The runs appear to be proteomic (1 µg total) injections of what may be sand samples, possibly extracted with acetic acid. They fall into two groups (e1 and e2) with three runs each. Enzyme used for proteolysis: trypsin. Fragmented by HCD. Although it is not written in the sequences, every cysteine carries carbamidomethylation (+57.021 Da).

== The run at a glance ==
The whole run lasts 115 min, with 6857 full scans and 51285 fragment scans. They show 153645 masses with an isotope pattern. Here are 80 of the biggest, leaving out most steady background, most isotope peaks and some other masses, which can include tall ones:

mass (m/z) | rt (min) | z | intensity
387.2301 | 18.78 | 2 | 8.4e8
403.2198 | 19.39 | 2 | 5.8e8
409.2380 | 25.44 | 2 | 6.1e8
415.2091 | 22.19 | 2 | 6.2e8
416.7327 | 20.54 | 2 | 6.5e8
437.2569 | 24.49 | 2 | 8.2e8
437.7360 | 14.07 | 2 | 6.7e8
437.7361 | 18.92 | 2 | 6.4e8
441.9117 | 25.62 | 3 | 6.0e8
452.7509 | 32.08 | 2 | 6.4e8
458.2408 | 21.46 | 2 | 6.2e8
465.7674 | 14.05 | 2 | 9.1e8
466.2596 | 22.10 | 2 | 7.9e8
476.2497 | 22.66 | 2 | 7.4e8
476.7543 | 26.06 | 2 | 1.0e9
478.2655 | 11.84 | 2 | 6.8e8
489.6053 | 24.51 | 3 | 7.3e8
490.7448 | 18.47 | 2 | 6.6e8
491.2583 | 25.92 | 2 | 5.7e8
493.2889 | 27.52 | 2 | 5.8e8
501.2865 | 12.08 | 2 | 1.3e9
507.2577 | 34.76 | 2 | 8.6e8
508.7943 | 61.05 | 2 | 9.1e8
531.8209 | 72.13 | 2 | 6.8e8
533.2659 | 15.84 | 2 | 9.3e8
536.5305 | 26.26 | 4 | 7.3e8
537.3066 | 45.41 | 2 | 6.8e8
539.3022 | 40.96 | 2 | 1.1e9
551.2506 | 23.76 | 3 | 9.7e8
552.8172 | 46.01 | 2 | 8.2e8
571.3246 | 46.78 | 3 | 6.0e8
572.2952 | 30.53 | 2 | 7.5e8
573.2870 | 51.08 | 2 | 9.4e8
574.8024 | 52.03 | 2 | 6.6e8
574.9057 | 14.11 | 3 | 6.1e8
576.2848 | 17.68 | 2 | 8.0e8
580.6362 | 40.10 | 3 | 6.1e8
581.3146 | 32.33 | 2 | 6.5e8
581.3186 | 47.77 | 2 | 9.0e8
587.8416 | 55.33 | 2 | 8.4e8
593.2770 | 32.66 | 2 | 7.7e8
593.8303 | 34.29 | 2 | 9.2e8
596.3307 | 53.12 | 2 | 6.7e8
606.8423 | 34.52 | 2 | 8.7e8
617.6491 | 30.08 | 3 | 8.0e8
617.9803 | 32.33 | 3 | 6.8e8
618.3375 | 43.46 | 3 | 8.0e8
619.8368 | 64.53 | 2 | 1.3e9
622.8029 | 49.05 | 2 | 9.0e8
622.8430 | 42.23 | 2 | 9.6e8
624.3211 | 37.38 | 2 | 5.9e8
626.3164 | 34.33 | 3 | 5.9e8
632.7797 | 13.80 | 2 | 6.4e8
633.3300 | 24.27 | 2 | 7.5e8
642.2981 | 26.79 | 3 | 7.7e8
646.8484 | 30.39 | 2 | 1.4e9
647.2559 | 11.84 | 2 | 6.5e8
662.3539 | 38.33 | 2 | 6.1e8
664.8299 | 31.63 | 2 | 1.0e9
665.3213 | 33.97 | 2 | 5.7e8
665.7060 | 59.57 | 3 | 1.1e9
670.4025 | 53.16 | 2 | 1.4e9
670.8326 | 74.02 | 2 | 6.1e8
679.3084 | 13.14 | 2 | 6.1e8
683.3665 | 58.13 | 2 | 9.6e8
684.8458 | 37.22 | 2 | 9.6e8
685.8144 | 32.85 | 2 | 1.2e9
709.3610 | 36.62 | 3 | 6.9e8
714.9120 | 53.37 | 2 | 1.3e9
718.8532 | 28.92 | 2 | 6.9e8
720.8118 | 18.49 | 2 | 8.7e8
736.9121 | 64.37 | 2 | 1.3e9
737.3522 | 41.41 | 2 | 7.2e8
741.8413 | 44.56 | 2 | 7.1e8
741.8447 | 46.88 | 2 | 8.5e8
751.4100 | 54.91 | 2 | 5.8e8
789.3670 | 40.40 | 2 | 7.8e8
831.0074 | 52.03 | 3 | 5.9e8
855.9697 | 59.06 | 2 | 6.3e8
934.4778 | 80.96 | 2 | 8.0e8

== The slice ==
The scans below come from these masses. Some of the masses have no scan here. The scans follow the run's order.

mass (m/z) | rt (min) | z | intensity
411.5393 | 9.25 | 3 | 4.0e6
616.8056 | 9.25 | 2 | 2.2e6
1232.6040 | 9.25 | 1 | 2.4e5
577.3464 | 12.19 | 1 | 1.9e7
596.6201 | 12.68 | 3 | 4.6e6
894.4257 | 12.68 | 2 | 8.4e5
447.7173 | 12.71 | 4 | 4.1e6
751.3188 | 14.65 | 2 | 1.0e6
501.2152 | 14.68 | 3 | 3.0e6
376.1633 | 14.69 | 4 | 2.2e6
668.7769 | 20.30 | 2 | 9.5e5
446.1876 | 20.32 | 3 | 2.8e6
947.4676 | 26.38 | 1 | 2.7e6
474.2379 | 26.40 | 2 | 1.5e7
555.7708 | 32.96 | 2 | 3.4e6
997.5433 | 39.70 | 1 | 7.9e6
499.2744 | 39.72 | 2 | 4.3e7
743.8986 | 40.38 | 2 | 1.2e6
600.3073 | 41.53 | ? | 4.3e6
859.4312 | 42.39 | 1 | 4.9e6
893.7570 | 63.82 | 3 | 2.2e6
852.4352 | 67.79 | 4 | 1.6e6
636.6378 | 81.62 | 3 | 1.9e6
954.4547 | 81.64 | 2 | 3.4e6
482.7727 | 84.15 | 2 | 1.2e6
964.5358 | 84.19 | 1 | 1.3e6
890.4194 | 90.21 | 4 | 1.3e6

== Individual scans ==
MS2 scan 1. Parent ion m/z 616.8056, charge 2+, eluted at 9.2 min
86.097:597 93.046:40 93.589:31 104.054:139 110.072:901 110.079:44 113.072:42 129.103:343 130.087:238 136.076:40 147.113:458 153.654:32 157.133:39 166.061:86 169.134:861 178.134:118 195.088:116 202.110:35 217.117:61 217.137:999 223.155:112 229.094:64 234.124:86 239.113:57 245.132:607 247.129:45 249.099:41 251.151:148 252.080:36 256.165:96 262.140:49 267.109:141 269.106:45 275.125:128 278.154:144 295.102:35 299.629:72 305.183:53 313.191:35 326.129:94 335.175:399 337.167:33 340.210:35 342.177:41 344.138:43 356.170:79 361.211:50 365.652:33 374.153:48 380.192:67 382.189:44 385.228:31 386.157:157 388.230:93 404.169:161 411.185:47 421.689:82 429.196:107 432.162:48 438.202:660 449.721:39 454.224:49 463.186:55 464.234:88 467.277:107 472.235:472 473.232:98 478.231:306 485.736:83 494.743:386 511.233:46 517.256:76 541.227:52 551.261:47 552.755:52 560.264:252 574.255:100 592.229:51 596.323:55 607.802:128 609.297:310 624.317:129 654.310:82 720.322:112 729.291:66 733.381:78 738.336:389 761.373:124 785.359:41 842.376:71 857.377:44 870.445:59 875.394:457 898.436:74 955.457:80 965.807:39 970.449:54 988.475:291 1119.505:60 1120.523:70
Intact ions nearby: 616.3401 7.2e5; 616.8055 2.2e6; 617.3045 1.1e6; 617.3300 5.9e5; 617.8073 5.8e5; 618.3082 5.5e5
Proposed sequence: LMLHEHHGMK, probability 0.99
Marked peaks: {"86.097": "imm. L/I", "104.054": "imm. M", "110.072": "imm. H", "129.103": "y1-H2O", "130.087": "y1-NH3", "147.113": "y1", "195.088": "internal-HG", "217.137": "a2", "223.155": "internal-LH-CO", "239.113": "internal-HE-CO", "245.132": "b2", "247.129": "internal-HH-CO", "249.099": "internal-HE-H2O", "251.151": "internal-LH", "267.109": "internal-HE", "275.125": "internal-HH", "278.154": "y2", "326.129": "internal-HGM", "335.175": "y3", "380.192": "internal-LHE", "382.189": "internal-MLH", "386.157": "internal-HEH-H2O", "404.169": "internal-HEH", "429.196": "y7-H2O^2", "438.202": "y7^2", "449.721": "b7^2", "454.224": "y4-H2O", "463.186": "internal-HHGM", "472.235": "y4", "478.231": "b8^2", "485.736": "y8-H2O^2", "494.743": "y8^2", "511.233": "internal-MLHE", "517.256": "internal-LHEH", "541.227": "internal-HEHH", "551.261": "y9-H2O^2", "560.264": "y9^2", "596.323": "a5", "607.802": "prec-H2O^2", "609.297": "y5", "624.317": "b5", "720.322": "y6-H2O", "733.381": "a6", "738.336": "y6", "761.373": "b6", "857.377": "y7-H2O", "870.445": "a7", "875.394": "y7", "898.436": "b7", "955.457": "b8", "988.475": "y8"}

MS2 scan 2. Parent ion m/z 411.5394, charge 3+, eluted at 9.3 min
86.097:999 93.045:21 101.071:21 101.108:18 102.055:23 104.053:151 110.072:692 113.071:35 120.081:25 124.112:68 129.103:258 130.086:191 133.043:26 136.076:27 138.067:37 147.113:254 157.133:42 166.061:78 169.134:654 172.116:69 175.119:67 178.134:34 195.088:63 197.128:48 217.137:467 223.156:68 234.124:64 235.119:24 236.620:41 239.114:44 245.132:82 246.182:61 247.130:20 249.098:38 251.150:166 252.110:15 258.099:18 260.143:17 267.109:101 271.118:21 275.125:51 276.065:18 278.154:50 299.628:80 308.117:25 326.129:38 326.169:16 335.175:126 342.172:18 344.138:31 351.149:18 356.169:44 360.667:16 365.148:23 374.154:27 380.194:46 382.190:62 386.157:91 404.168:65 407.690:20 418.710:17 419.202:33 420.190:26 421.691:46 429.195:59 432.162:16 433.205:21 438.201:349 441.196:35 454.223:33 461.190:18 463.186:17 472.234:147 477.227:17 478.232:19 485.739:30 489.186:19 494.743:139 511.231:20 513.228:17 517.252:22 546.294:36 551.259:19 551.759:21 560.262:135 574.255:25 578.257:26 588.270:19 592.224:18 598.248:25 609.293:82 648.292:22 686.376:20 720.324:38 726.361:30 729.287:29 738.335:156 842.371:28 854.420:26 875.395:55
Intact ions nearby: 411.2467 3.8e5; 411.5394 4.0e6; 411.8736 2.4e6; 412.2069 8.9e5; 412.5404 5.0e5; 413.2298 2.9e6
Same neutral mass as scan 1, in a different charge state and at about the same time. The peaks in common include scan 1's y3, y4, y5, y6, y7, y7^2, y8^2 and y9^2.
Proposed sequence: LMLHEHHGMK, probability 0.99
Marked peaks: {"86.097": "imm. L/I", "101.108": "imm. K", "102.055": "imm. E", "104.053": "imm. M", "110.072": "imm. H", "129.103": "y1-H2O", "130.086": "y1-NH3", "147.113": "y1", "195.088": "internal-HG", "217.137": "a2", "223.156": "internal-LH-CO", "236.620": "y4^2", "239.114": "internal-HE-CO", "245.132": "b2", "247.130": "internal-HH-CO", "249.098": "internal-HE-H2O", "251.150": "internal-LH", "260.143": "y2-H2O", "267.109": "internal-HE", "275.125": "internal-HH", "278.154": "y2", "326.129": "internal-HGM", "335.175": "y3", "360.667": "y6-H2O^2", "380.194": "internal-LHE", "382.190": "internal-MLH", "386.157": "internal-HEH-H2O", "404.168": "internal-HEH", "429.195": "y7-H2O^2", "438.201": "y7^2", "454.223": "y4-H2O", "461.190": "internal-EHHG", "463.186": "internal-HHGM", "472.234": "y4", "478.232": "b8^2", "485.739": "y8-H2O^2", "494.743": "y8^2", "511.231": "internal-MLHE", "517.252": "internal-LHEH", "551.259": "y9-H2O^2", "551.759": "y9-H2O^2 isotope", "560.262": "y9^2", "609.293": "y5", "720.324": "y6-H2O", "738.335": "y6", "875.395": "y7"}

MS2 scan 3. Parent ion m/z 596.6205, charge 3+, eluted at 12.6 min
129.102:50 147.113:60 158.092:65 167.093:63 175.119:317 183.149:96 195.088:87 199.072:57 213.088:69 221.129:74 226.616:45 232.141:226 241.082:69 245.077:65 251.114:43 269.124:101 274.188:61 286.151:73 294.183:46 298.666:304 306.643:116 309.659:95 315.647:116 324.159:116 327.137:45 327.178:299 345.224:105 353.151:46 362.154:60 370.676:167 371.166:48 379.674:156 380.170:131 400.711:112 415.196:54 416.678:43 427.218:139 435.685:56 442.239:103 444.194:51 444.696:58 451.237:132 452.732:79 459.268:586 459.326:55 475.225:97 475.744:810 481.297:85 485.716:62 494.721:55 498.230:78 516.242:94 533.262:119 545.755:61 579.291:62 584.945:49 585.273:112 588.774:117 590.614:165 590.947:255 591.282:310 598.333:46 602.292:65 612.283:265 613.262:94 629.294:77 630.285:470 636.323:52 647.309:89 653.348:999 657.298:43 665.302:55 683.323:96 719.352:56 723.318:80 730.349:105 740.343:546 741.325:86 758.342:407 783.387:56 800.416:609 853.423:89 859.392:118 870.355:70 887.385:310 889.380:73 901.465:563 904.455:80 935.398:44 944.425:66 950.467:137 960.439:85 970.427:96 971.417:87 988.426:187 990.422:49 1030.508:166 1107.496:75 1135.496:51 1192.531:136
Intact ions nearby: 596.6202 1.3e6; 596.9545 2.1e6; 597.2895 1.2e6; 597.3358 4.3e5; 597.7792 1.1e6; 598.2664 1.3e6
Proposed sequence: ERETNQETFGHNAVR, probability 0.99
Marked peaks: {"158.092": "y1-NH3", "167.093": "internal-GH-CO", "175.119": "y1", "195.088": "internal-GH", "269.124": "b2-NH3", "274.188": "y2", "286.151": "b2", "298.666": "y5^2", "306.643": "b5-H2O^2", "315.647": "b5^2", "327.178": "y6^2", "345.224": "y3", "371.166": "b6-NH3^2", "379.674": "b6^2", "380.170": "internal-GHNA", "400.711": "y7^2", "415.196": "b3", "435.685": "b7-NH3^2", "442.239": "y4-NH3", "444.194": "b7^2", "451.237": "y8^2", "459.268": "y4", "485.716": "b8-H2O^2", "494.721": "b8^2", "498.230": "b4-H2O", "516.242": "b4", "590.614": "prec-H2O^3", "590.947": "prec-NH3^3", "591.282": "prec-NH3^3 isotope", "602.292": "a5", "613.262": "b5-NH3", "630.285": "b5", "636.323": "y6-NH3", "653.348": "y6", "665.302": "b11^2", "730.349": "a6", "741.325": "b6-NH3", "758.342": "b6", "783.387": "y7-NH3", "800.416": "y7", "859.392": "a7", "870.355": "b7-NH3", "887.385": "b7", "901.465": "y8", "960.439": "a8", "970.427": "b8-H2O", "971.417": "b8-NH3", "988.426": "b8", "1030.508": "y9", "1135.496": "b9", "1192.531": "b10"}

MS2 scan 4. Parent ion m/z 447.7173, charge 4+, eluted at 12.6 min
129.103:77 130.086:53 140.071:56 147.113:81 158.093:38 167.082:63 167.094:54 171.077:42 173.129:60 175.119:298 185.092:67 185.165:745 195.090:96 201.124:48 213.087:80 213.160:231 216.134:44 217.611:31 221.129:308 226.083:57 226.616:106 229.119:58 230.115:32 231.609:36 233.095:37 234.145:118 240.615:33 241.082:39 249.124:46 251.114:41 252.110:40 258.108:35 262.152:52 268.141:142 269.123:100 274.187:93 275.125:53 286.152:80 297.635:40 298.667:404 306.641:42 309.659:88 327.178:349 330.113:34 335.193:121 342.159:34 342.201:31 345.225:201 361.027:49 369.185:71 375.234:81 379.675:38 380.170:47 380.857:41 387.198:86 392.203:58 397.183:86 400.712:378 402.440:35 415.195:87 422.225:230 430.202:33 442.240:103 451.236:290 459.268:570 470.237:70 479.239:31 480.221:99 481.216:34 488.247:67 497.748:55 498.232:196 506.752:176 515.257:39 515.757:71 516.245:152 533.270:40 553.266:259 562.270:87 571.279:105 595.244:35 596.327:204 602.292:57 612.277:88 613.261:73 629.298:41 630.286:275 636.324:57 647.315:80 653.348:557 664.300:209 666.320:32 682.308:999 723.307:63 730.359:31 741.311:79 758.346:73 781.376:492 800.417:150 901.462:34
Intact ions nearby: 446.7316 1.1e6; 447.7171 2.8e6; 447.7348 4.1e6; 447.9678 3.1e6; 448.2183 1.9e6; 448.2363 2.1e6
Same neutral mass as scan 3, at another charge and at about the same time. The peaks in common include scan 3's y4, y5^2, y6, y6^2, y7, y7^2, y8 and y8^2.
Proposed sequence: ERETNQETFGHNAVR, probability 0.99
Marked peaks: {"158.093": "y1-NH3", "175.119": "y1", "221.129": "internal-TF-CO", "230.115": "internal-QE-CO", "249.124": "internal-TF", "252.110": "internal-HN", "258.108": "internal-QE", "268.141": "b2-H2O", "269.123": "b2-NH3", "274.187": "y2", "286.152": "b2", "298.667": "y5^2", "306.641": "b5-H2O^2", "327.178": "y6^2", "342.159": "internal-FGH", "345.225": "y3", "379.675": "b6^2", "380.170": "internal-GHNA", "387.198": "a3", "392.203": "y7-NH3^2", "397.183": "b3-H2O", "400.712": "y7^2", "415.195": "b3", "442.240": "y4-NH3", "451.236": "y8^2", "459.268": "y4", "488.247": "a4", "498.232": "b4-H2O", "506.752": "y9-H2O^2", "515.757": "y9^2", "516.245": "b4", "571.279": "y10-NH3^2", "596.327": "y5", "602.292": "a5", "612.277": "b5-H2O", "613.261": "b5-NH3", "630.286": "b5", "636.324": "y6-NH3", "653.348": "y6", "741.311": "b6-NH3", "758.346": "b6", "800.417": "y7", "901.462": "y8"}
Apparently also in the isolation window: IVEMSTSK (2+), giving y1 147.113, b2 213.160, y2 234.145, y3 335.193, b3 342.201, y4 422.225, y5 553.266, y6 682.308, y7 781.376

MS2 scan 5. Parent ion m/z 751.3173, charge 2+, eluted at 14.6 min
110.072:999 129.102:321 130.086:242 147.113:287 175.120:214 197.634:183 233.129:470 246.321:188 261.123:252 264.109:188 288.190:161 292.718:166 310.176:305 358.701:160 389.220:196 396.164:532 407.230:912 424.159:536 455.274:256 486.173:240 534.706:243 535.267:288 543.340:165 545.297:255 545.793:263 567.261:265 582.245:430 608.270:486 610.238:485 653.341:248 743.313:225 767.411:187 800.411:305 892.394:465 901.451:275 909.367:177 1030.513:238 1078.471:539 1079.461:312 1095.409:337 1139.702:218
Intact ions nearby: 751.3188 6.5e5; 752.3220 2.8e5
Proposed sequence: GNDHWSTHCPYK, probability 0.99
Marked peaks: {"110.072": "imm. H", "129.102": "y1-H2O", "130.086": "y1-NH3", "147.113": "y1", "233.129": "internal-PY-CO", "261.123": "internal-PY", "310.176": "y2", "389.220": "y3-H2O", "396.164": "a4", "407.230": "y3", "424.159": "b4", "567.261": "y4", "582.245": "a5", "608.270": "y9^2", "610.238": "b5", "892.394": "y7", "1078.471": "y8", "1095.409": "b9"}

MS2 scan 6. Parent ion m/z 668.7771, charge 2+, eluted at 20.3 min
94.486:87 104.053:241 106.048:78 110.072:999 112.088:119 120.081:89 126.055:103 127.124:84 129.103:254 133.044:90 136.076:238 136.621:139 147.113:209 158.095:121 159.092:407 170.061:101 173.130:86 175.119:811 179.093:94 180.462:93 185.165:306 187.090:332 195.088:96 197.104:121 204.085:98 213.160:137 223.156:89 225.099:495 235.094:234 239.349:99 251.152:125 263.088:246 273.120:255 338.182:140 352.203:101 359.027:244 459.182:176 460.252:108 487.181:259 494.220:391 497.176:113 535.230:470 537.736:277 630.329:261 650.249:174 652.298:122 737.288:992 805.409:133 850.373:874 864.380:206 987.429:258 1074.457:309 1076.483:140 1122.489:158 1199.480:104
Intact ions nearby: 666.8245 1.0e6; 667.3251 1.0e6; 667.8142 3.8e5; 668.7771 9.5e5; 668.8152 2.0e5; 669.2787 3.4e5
Proposed sequence: MMSHLSDNMDR, probability 0.99
Marked peaks: {"104.053": "imm. M", "110.072": "imm. H", "112.088": "imm. R-NH3", "158.095": "y1-NH3", "175.119": "y1", "197.104": "internal-SH-CO", "223.156": "internal-HL-CO", "225.099": "internal-SH", "235.094": "a2", "251.152": "internal-HL", "263.088": "b2", "273.120": "y2-NH3", "338.182": "internal-SHL", "459.182": "a4", "487.181": "b4", "494.220": "y8^2", "535.230": "y4", "537.736": "y9^2", "737.288": "y6", "850.373": "y7", "987.429": "y8", "1074.457": "y9"}

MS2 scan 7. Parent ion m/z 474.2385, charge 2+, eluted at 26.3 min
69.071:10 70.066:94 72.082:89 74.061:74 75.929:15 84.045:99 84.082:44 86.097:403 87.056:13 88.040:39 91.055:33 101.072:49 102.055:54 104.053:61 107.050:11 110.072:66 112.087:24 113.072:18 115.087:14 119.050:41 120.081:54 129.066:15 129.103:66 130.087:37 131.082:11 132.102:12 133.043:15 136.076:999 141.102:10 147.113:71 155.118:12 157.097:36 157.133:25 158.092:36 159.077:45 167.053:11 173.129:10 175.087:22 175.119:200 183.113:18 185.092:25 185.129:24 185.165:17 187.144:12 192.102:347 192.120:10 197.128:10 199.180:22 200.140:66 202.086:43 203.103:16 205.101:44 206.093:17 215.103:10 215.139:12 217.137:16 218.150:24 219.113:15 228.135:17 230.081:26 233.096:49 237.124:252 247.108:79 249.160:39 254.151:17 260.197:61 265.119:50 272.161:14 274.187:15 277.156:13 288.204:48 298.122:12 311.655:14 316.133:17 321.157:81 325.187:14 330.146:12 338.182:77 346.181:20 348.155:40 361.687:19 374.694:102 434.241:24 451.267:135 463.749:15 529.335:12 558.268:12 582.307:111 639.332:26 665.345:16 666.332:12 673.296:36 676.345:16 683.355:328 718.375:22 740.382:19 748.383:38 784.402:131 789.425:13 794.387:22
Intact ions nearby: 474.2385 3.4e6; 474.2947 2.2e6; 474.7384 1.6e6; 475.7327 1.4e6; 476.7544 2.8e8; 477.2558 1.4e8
Proposed sequence: YTTMIYR, probability 0.99
Marked peaks: {"74.061": "imm. T", "86.097": "imm. L/I", "104.053": "imm. M", "112.087": "imm. R-NH3", "136.076": "imm. Y", "158.092": "y1-NH3", "175.119": "y1", "185.092": "internal-TT-H2O", "203.103": "internal-TT", "205.101": "internal-TM-CO", "233.096": "internal-TM", "237.124": "a2", "247.108": "b2-H2O", "249.160": "internal-IY-CO", "265.119": "b2", "277.156": "internal-IY", "321.157": "y2-NH3", "338.182": "y2", "346.181": "internal-TMI", "348.155": "b3-H2O", "434.241": "y3-NH3", "451.267": "y3", "582.307": "y4", "665.345": "y5-H2O", "666.332": "y5-NH3", "683.355": "y5", "784.402": "y6"}

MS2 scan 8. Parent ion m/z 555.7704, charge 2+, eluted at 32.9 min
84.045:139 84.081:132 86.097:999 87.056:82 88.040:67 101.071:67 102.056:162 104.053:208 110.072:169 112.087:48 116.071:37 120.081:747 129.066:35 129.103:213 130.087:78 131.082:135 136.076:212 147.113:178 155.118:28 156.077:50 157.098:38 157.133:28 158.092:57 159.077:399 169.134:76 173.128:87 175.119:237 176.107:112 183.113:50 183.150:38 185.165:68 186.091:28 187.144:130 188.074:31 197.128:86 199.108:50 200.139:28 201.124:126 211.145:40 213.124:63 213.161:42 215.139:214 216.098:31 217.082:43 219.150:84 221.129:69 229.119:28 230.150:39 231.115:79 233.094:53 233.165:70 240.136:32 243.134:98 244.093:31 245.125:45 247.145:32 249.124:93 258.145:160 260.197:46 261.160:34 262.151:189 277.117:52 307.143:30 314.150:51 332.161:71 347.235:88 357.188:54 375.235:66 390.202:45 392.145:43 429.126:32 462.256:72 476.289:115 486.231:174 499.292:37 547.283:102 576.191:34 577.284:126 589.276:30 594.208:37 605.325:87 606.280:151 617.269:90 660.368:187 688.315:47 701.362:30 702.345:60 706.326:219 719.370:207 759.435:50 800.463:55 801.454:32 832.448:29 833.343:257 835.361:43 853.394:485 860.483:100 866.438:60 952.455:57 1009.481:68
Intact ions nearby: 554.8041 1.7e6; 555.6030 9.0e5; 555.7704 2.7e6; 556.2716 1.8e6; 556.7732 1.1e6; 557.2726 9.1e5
Proposed sequence: TGVFEDDSLK, probability 0.99
Marked peaks: {"84.045": "imm. E-H2O", "84.081": "imm. K-NH3", "86.097": "imm. L/I", "88.040": "imm. D", "102.056": "imm. E", "120.081": "imm. F", "129.103": "y1-H2O", "130.087": "y1-NH3", "131.082": "a2", "147.113": "y1", "159.077": "b2", "230.150": "a3", "240.136": "b3-H2O", "258.145": "b3", "260.197": "y2", "392.145": "internal-FED", "462.256": "y4", "577.284": "y5", "688.315": "y6-H2O", "706.326": "y6", "853.394": "y7", "952.455": "y8", "1009.481": "y9"}

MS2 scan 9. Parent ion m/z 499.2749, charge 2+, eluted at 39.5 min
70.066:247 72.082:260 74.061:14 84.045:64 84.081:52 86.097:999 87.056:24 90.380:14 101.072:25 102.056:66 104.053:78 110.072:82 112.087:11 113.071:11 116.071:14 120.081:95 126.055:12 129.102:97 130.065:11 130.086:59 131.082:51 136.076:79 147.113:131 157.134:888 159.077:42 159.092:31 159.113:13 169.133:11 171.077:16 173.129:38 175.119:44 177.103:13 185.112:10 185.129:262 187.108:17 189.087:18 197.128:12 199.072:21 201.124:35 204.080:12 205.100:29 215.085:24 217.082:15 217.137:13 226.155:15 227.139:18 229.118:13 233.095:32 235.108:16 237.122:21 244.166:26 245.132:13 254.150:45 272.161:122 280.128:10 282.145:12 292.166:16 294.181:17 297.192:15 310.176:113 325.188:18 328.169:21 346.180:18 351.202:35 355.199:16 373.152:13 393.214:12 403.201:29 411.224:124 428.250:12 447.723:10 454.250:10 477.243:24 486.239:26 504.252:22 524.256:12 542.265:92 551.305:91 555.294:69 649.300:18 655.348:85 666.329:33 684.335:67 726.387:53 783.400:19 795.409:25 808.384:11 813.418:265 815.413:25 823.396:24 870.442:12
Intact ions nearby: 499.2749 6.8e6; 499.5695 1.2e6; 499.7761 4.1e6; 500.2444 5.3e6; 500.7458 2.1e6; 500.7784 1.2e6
Proposed sequence: ALSALMTYK, probability 0.99
Marked peaks: {"74.061": "imm. T", "84.081": "imm. K-NH3", "86.097": "imm. L/I", "104.053": "imm. M", "129.102": "y1-H2O", "130.086": "y1-NH3", "131.082": "internal-SA-CO", "136.076": "imm. Y", "147.113": "y1", "157.134": "a2", "159.077": "internal-SA", "173.129": "internal-LS-CO", "185.129": "b2", "201.124": "internal-LS", "205.100": "internal-MT-CO", "215.085": "internal-MT-H2O", "217.137": "internal-LM-CO", "233.095": "internal-MT", "244.166": "a3", "245.132": "internal-LM", "254.150": "b3-H2O", "272.161": "b3", "292.166": "y2-H2O", "310.176": "y2", "325.188": "b4-H2O", "328.169": "internal-LMT-H2O", "346.180": "internal-LMT", "393.214": "y3-H2O", "403.201": "internal-SALM", "411.224": "y3", "524.256": "y4-H2O", "542.265": "y4", "655.348": "y5", "726.387": "y6", "795.409": "y7-H2O", "813.418": "y7"}
Apparently also in the isolation window: ESVEGFGFK (2+), giving b2 217.082, y2 294.181, y3 351.202, y5 555.294, y6 684.335, y7 783.400, y8 870.442

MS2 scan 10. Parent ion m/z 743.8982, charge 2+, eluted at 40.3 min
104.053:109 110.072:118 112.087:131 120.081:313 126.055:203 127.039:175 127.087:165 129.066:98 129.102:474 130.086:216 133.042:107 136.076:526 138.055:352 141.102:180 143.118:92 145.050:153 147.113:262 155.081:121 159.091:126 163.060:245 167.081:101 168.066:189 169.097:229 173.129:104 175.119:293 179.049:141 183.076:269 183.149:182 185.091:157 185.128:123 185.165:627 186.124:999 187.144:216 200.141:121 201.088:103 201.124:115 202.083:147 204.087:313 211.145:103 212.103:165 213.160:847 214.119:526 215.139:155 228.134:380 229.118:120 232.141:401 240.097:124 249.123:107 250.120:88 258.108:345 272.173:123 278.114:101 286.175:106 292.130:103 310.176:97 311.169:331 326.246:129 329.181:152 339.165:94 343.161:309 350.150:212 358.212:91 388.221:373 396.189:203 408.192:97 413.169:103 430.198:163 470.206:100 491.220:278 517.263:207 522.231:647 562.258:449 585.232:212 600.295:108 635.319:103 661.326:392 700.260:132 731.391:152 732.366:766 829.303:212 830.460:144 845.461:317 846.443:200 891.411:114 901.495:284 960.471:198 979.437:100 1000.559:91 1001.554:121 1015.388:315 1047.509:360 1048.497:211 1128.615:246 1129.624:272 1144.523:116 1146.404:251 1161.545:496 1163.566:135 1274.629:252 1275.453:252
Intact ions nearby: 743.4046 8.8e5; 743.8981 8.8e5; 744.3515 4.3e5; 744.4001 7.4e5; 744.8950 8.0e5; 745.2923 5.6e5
Proposed sequence: VLLNSDIAVAGSDGR, probability 0.99
Marked peaks: {"112.087": "imm. R-NH3", "175.119": "y1", "185.165": "a2", "213.160": "b2", "228.134": "internal-VAG", "232.141": "y2", "326.246": "b3", "491.220": "y5", "562.258": "y6", "661.326": "y7", "732.366": "y8", "960.471": "y10", "1047.509": "y11", "1144.523": "y12-NH3", "1161.545": "y12", "1274.629": "y13"}

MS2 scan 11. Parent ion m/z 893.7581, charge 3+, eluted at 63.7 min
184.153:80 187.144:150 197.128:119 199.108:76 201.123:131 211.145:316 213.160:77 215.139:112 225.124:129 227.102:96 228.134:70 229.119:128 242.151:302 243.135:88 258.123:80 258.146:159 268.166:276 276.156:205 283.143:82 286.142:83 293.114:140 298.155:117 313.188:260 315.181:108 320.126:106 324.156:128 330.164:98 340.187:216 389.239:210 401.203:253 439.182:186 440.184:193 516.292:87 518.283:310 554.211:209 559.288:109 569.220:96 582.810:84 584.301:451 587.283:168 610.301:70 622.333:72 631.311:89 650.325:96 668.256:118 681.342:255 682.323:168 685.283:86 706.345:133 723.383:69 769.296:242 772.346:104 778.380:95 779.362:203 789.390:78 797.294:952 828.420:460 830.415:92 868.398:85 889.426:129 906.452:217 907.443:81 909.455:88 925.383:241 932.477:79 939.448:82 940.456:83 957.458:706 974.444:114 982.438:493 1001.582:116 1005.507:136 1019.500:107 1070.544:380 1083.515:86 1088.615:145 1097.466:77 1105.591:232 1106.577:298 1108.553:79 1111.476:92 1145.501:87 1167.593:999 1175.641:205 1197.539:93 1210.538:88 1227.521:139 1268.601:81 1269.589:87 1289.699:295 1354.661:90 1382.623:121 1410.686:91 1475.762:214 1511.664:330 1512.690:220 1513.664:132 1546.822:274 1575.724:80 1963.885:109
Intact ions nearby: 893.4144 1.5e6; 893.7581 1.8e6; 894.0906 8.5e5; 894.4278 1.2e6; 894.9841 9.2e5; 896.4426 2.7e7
Proposed sequence: ATLDWKPPEDDGGEPIEFYEIEK picked at isotope +1, probability 0.99
Marked peaks: {"258.146": "y2-H2O", "268.166": "b3-H2O", "276.156": "y2", "324.156": "internal-PPE", "330.164": "internal-TLD", "340.187": "internal-EPI", "389.239": "y3", "401.203": "b4", "439.182": "internal-PPED", "440.184": "internal-EFY", "518.283": "y4", "554.211": "internal-PPEDD", "559.288": "a5", "584.301": "y9^2", "587.283": "b5", "681.342": "y5", "779.362": "internal-PIEFYE", "828.420": "y6", "939.448": "y7-H2O", "940.456": "y7-H2O isotope", "957.458": "y7", "982.438": "y17^2", "1070.544": "y8", "1167.593": "y9", "1382.623": "b13", "1410.686": "y12", "1511.664": "b14", "1963.885": "y17"}

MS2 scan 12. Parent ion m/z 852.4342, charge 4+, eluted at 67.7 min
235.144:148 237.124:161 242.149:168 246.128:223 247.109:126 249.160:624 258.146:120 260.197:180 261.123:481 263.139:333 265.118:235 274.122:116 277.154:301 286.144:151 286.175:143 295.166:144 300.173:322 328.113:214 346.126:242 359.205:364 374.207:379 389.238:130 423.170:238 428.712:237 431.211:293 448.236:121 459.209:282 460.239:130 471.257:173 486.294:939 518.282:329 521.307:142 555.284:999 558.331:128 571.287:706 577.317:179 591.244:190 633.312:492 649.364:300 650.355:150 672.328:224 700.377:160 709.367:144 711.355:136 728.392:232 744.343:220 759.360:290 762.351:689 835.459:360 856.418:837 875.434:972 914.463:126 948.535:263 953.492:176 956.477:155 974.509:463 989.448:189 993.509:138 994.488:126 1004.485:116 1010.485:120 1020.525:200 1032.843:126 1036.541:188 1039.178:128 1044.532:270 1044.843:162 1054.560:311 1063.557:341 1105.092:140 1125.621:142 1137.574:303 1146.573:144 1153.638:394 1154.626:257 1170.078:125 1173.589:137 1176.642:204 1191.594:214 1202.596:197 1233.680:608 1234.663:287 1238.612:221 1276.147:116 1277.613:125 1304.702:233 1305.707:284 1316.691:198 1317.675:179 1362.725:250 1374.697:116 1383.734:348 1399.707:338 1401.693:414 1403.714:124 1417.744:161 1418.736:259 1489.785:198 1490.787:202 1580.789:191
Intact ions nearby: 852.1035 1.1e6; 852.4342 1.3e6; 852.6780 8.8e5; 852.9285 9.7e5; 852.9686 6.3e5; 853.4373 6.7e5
Proposed sequence: YLYTMTDHQTLVLYSGHPLGLFPSTPDSPR, probability 0.90
Marked peaks: {"249.160": "a2", "277.154": "b2", "286.144": "y5^2", "359.205": "y3", "428.712": "y8^2", "571.287": "y5", "672.328": "y6", "759.360": "y7", "856.418": "y8", "914.463": "y17^2", "1020.525": "y19^2", "1173.589": "y11", "1202.596": "b21^2", "1276.147": "b22^2", "1317.675": "y24^2", "1383.734": "y13"}
Apparently also in the isolation window: TLANAGLDLSVYPLEK (2+), giving b3 286.175, y3 389.238, b5 471.257, y4 486.294, y7 835.459, y11 1233.680, y14 1489.785

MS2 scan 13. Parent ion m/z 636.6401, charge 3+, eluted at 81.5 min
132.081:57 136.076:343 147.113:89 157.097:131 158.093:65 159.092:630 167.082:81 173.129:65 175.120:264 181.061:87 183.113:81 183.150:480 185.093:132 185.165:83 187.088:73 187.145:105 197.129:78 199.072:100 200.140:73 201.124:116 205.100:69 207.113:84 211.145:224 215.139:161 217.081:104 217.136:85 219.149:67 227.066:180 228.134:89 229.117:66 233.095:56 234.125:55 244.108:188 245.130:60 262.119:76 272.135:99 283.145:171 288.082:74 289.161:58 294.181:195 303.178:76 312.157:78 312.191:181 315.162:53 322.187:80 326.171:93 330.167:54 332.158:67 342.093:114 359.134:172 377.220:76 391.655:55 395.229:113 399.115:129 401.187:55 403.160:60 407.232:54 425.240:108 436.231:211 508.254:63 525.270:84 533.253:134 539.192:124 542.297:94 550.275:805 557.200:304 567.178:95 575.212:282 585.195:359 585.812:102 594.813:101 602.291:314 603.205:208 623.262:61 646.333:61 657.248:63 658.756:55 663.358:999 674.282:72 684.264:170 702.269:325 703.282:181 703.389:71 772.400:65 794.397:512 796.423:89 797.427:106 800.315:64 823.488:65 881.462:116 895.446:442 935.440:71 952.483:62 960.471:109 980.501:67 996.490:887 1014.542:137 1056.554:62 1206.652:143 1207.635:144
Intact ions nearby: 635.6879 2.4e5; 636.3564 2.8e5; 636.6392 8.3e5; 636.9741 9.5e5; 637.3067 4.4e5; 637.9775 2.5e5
Proposed sequence: EDDGWVPITTMLNFNR, probability 0.99
Marked peaks: {"158.093": "y1-NH3", "159.092": "imm. W", "175.120": "y1", "183.150": "internal-PI-CO", "187.145": "internal-IT-CO", "197.129": "internal-VP", "200.140": "internal-LN-CO", "205.100": "internal-TM-CO", "211.145": "internal-PI", "215.139": "internal-IT", "217.081": "a2", "217.136": "internal-ML-CO", "227.066": "b2-H2O", "228.134": "internal-LN", "233.095": "internal-TM", "234.125": "internal-NF-CO", "244.108": "internal-GW", "245.130": "internal-ML", "262.119": "internal-NF", "272.135": "y2-NH3", "288.082": "internal-DDG", "289.161": "y2", "294.181": "internal-PIT-H2O", "312.191": "internal-PIT", "342.093": "b3-H2O", "359.134": "internal-DGW", "399.115": "b4-H2O", "436.231": "y3", "533.253": "y4-NH3", "550.275": "y4", "575.212": "a5", "585.195": "b5-H2O", "594.813": "y10-H2O^2", "603.205": "b5", "646.333": "y5-NH3", "663.358": "y5", "674.282": "a6", "684.264": "b6-H2O", "702.269": "b6", "794.397": "y6", "895.446": "y7", "996.490": "y8"}

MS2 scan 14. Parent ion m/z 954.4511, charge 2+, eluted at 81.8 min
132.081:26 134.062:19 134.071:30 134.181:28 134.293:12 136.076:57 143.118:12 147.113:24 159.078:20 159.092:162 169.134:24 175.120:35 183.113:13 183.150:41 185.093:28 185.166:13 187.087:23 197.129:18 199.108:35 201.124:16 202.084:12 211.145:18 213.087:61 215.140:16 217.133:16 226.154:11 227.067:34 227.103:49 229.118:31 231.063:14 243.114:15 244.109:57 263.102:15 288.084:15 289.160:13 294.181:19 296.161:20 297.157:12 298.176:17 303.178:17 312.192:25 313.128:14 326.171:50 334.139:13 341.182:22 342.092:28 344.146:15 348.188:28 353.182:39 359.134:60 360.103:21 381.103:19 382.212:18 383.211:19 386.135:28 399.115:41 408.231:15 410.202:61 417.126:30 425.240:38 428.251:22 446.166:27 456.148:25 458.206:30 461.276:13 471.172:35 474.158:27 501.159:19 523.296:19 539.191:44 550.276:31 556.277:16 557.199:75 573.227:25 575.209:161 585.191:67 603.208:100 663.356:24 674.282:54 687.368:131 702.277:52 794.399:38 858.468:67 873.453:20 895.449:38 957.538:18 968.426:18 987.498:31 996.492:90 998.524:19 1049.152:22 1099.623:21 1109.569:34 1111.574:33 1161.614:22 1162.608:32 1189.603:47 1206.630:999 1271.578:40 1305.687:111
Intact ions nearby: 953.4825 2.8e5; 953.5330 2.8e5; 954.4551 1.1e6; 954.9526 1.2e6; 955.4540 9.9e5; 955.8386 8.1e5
The same neutral mass as scan 13, at another charge and at about the same time. Shared peaks include that scan's b6, y1, y2, y4, y5, y6, y7 and y8.
Proposed sequence: EDDGWVPITTMLNFNR, probability 0.99
Marked peaks: {"159.092": "imm. W", "169.134": "internal-VP-CO", "175.120": "y1", "183.150": "internal-PI-CO", "197.129": "internal-VP", "211.145": "internal-PI", "215.140": "internal-IT", "227.067": "b2-H2O", "231.063": "internal-DD", "244.109": "internal-GW", "288.084": "internal-DDG", "289.160": "y2", "294.181": "internal-PIT-H2O", "312.192": "internal-PIT", "342.092": "b3-H2O", "359.134": "internal-DGW", "360.103": "b3", "383.211": "internal-WVP", "399.115": "b4-H2O", "417.126": "b4", "458.206": "internal-DGWV", "550.276": "y4", "575.209": "a5", "585.191": "b5-H2O", "603.208": "b5", "663.356": "y5", "674.282": "a6", "702.277": "b6", "794.399": "y6", "895.449": "y7", "996.492": "y8", "1109.569": "y9", "1189.603": "y10-NH3", "1206.630": "y10", "1305.687": "y11"}

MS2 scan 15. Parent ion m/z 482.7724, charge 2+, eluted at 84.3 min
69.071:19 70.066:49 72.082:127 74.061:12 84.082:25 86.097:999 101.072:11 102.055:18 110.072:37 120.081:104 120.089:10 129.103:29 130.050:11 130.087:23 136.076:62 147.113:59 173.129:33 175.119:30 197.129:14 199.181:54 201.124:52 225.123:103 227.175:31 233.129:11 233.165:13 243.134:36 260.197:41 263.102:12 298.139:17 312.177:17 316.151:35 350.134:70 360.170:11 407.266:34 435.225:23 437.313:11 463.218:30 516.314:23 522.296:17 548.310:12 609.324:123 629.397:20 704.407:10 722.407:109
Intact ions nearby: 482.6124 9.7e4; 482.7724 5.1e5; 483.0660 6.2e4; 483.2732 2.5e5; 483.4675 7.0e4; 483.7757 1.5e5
Proposed sequence: [Acetyl]-SILSDFLK, probability 0.99
Marked peaks: {"84.082": "imm. K-NH3", "86.097": "imm. L/I", "102.055": "a1", "120.081": "imm. F", "129.103": "y1-H2O", "130.050": "b1", "130.087": "y1-NH3", "147.113": "y1", "173.129": "internal-LS-CO", "199.181": "internal-IL-CO", "201.124": "internal-LS", "225.123": "b2-H2O", "227.175": "internal-IL", "243.134": "b2", "260.197": "y2", "263.102": "internal-DF", "298.139": "internal-LSD-H2O", "316.151": "internal-LSD", "350.134": "internal-SDF", "407.266": "y3", "463.218": "internal-LSDF", "522.296": "y4", "609.324": "y5", "704.407": "y6-H2O", "722.407": "y6"}

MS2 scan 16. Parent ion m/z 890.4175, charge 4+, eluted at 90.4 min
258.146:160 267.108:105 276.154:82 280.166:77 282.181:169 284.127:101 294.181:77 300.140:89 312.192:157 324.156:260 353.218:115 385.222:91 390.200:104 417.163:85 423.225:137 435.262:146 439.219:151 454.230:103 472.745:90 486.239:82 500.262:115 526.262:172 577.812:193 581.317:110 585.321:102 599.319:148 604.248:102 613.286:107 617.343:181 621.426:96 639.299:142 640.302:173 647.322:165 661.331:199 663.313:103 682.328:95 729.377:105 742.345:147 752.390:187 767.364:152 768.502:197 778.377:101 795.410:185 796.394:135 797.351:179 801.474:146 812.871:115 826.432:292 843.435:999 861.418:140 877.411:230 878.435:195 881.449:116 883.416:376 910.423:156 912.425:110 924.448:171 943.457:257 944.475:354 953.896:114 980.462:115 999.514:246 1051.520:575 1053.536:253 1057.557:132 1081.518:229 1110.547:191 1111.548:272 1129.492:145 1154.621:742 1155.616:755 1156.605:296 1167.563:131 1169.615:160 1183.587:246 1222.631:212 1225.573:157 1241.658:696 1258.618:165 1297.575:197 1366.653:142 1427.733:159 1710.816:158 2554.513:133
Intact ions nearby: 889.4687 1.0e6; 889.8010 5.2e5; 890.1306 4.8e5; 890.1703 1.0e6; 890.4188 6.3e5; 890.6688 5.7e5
Proposed sequence: DRDVLNLPMEHYASMLFEHFSLDSGATNAFK picked at isotope +3, probability 0.65; else DRDVLNLPMEHYASMLFEHFSLDSGATN[Deamidated]AFK picked at isotope +2, probability 0.25
Marked peaks under the best match: {"294.181": "y2", "486.239": "b4", "581.317": "b5-H2O", "599.319": "b5", "742.345": "b12^2", "778.377": "y8-NH3", "795.410": "y8", "812.871": "b14-NH3^2", "826.432": "b7", "883.416": "y16-H2O^2", "910.423": "y9", "943.457": "b16^2", "1081.518": "b18^2", "1110.547": "y11", "1111.548": "y11 isotope", "1183.587": "b10"}

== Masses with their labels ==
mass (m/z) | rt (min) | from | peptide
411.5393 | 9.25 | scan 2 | LMLHEHHGMK
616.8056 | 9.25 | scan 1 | LMLHEHHGMK
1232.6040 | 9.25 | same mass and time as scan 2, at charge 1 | LMLHEHHGMK
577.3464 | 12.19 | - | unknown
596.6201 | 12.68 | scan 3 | ERETNQETFGHNAVR
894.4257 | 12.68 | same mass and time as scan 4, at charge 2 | ERETNQETFGHNAVR
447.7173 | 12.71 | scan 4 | ERETNQETFGHNAVR
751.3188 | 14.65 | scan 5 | GNDHWSTHCPYK
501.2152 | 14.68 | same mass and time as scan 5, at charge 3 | GNDHWSTHCPYK
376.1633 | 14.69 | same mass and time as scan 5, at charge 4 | GNDHWSTHCPYK
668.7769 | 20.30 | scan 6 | MMSHLSDNMDR
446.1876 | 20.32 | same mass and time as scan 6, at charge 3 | MMSHLSDNMDR
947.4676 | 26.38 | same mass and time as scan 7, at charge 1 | YTTMIYR
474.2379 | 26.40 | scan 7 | YTTMIYR
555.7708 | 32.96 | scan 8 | TGVFEDDSLK
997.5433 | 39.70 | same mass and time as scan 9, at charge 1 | ALSALMTYK
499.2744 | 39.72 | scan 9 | ALSALMTYK
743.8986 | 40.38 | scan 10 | VLLNSDIAVAGSDGR
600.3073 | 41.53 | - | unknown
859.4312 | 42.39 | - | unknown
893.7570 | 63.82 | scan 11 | ATLDWKPPEDDGGEPIEFYEIEK picked at isotope +1
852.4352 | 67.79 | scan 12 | YLYTMTDHQTLVLYSGHPLGLFPSTPDSPR
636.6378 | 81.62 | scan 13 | EDDGWVPITTMLNFNR
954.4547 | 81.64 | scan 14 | EDDGWVPITTMLNFNR
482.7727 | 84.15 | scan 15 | [Acetyl]-SILSDFLK
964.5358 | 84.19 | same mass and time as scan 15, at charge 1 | [Acetyl]-SILSDFLK
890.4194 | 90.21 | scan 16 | DRDVLNLPMEHYASMLFEHFSLDSGATNAFK picked at isotope +3 (uncertain)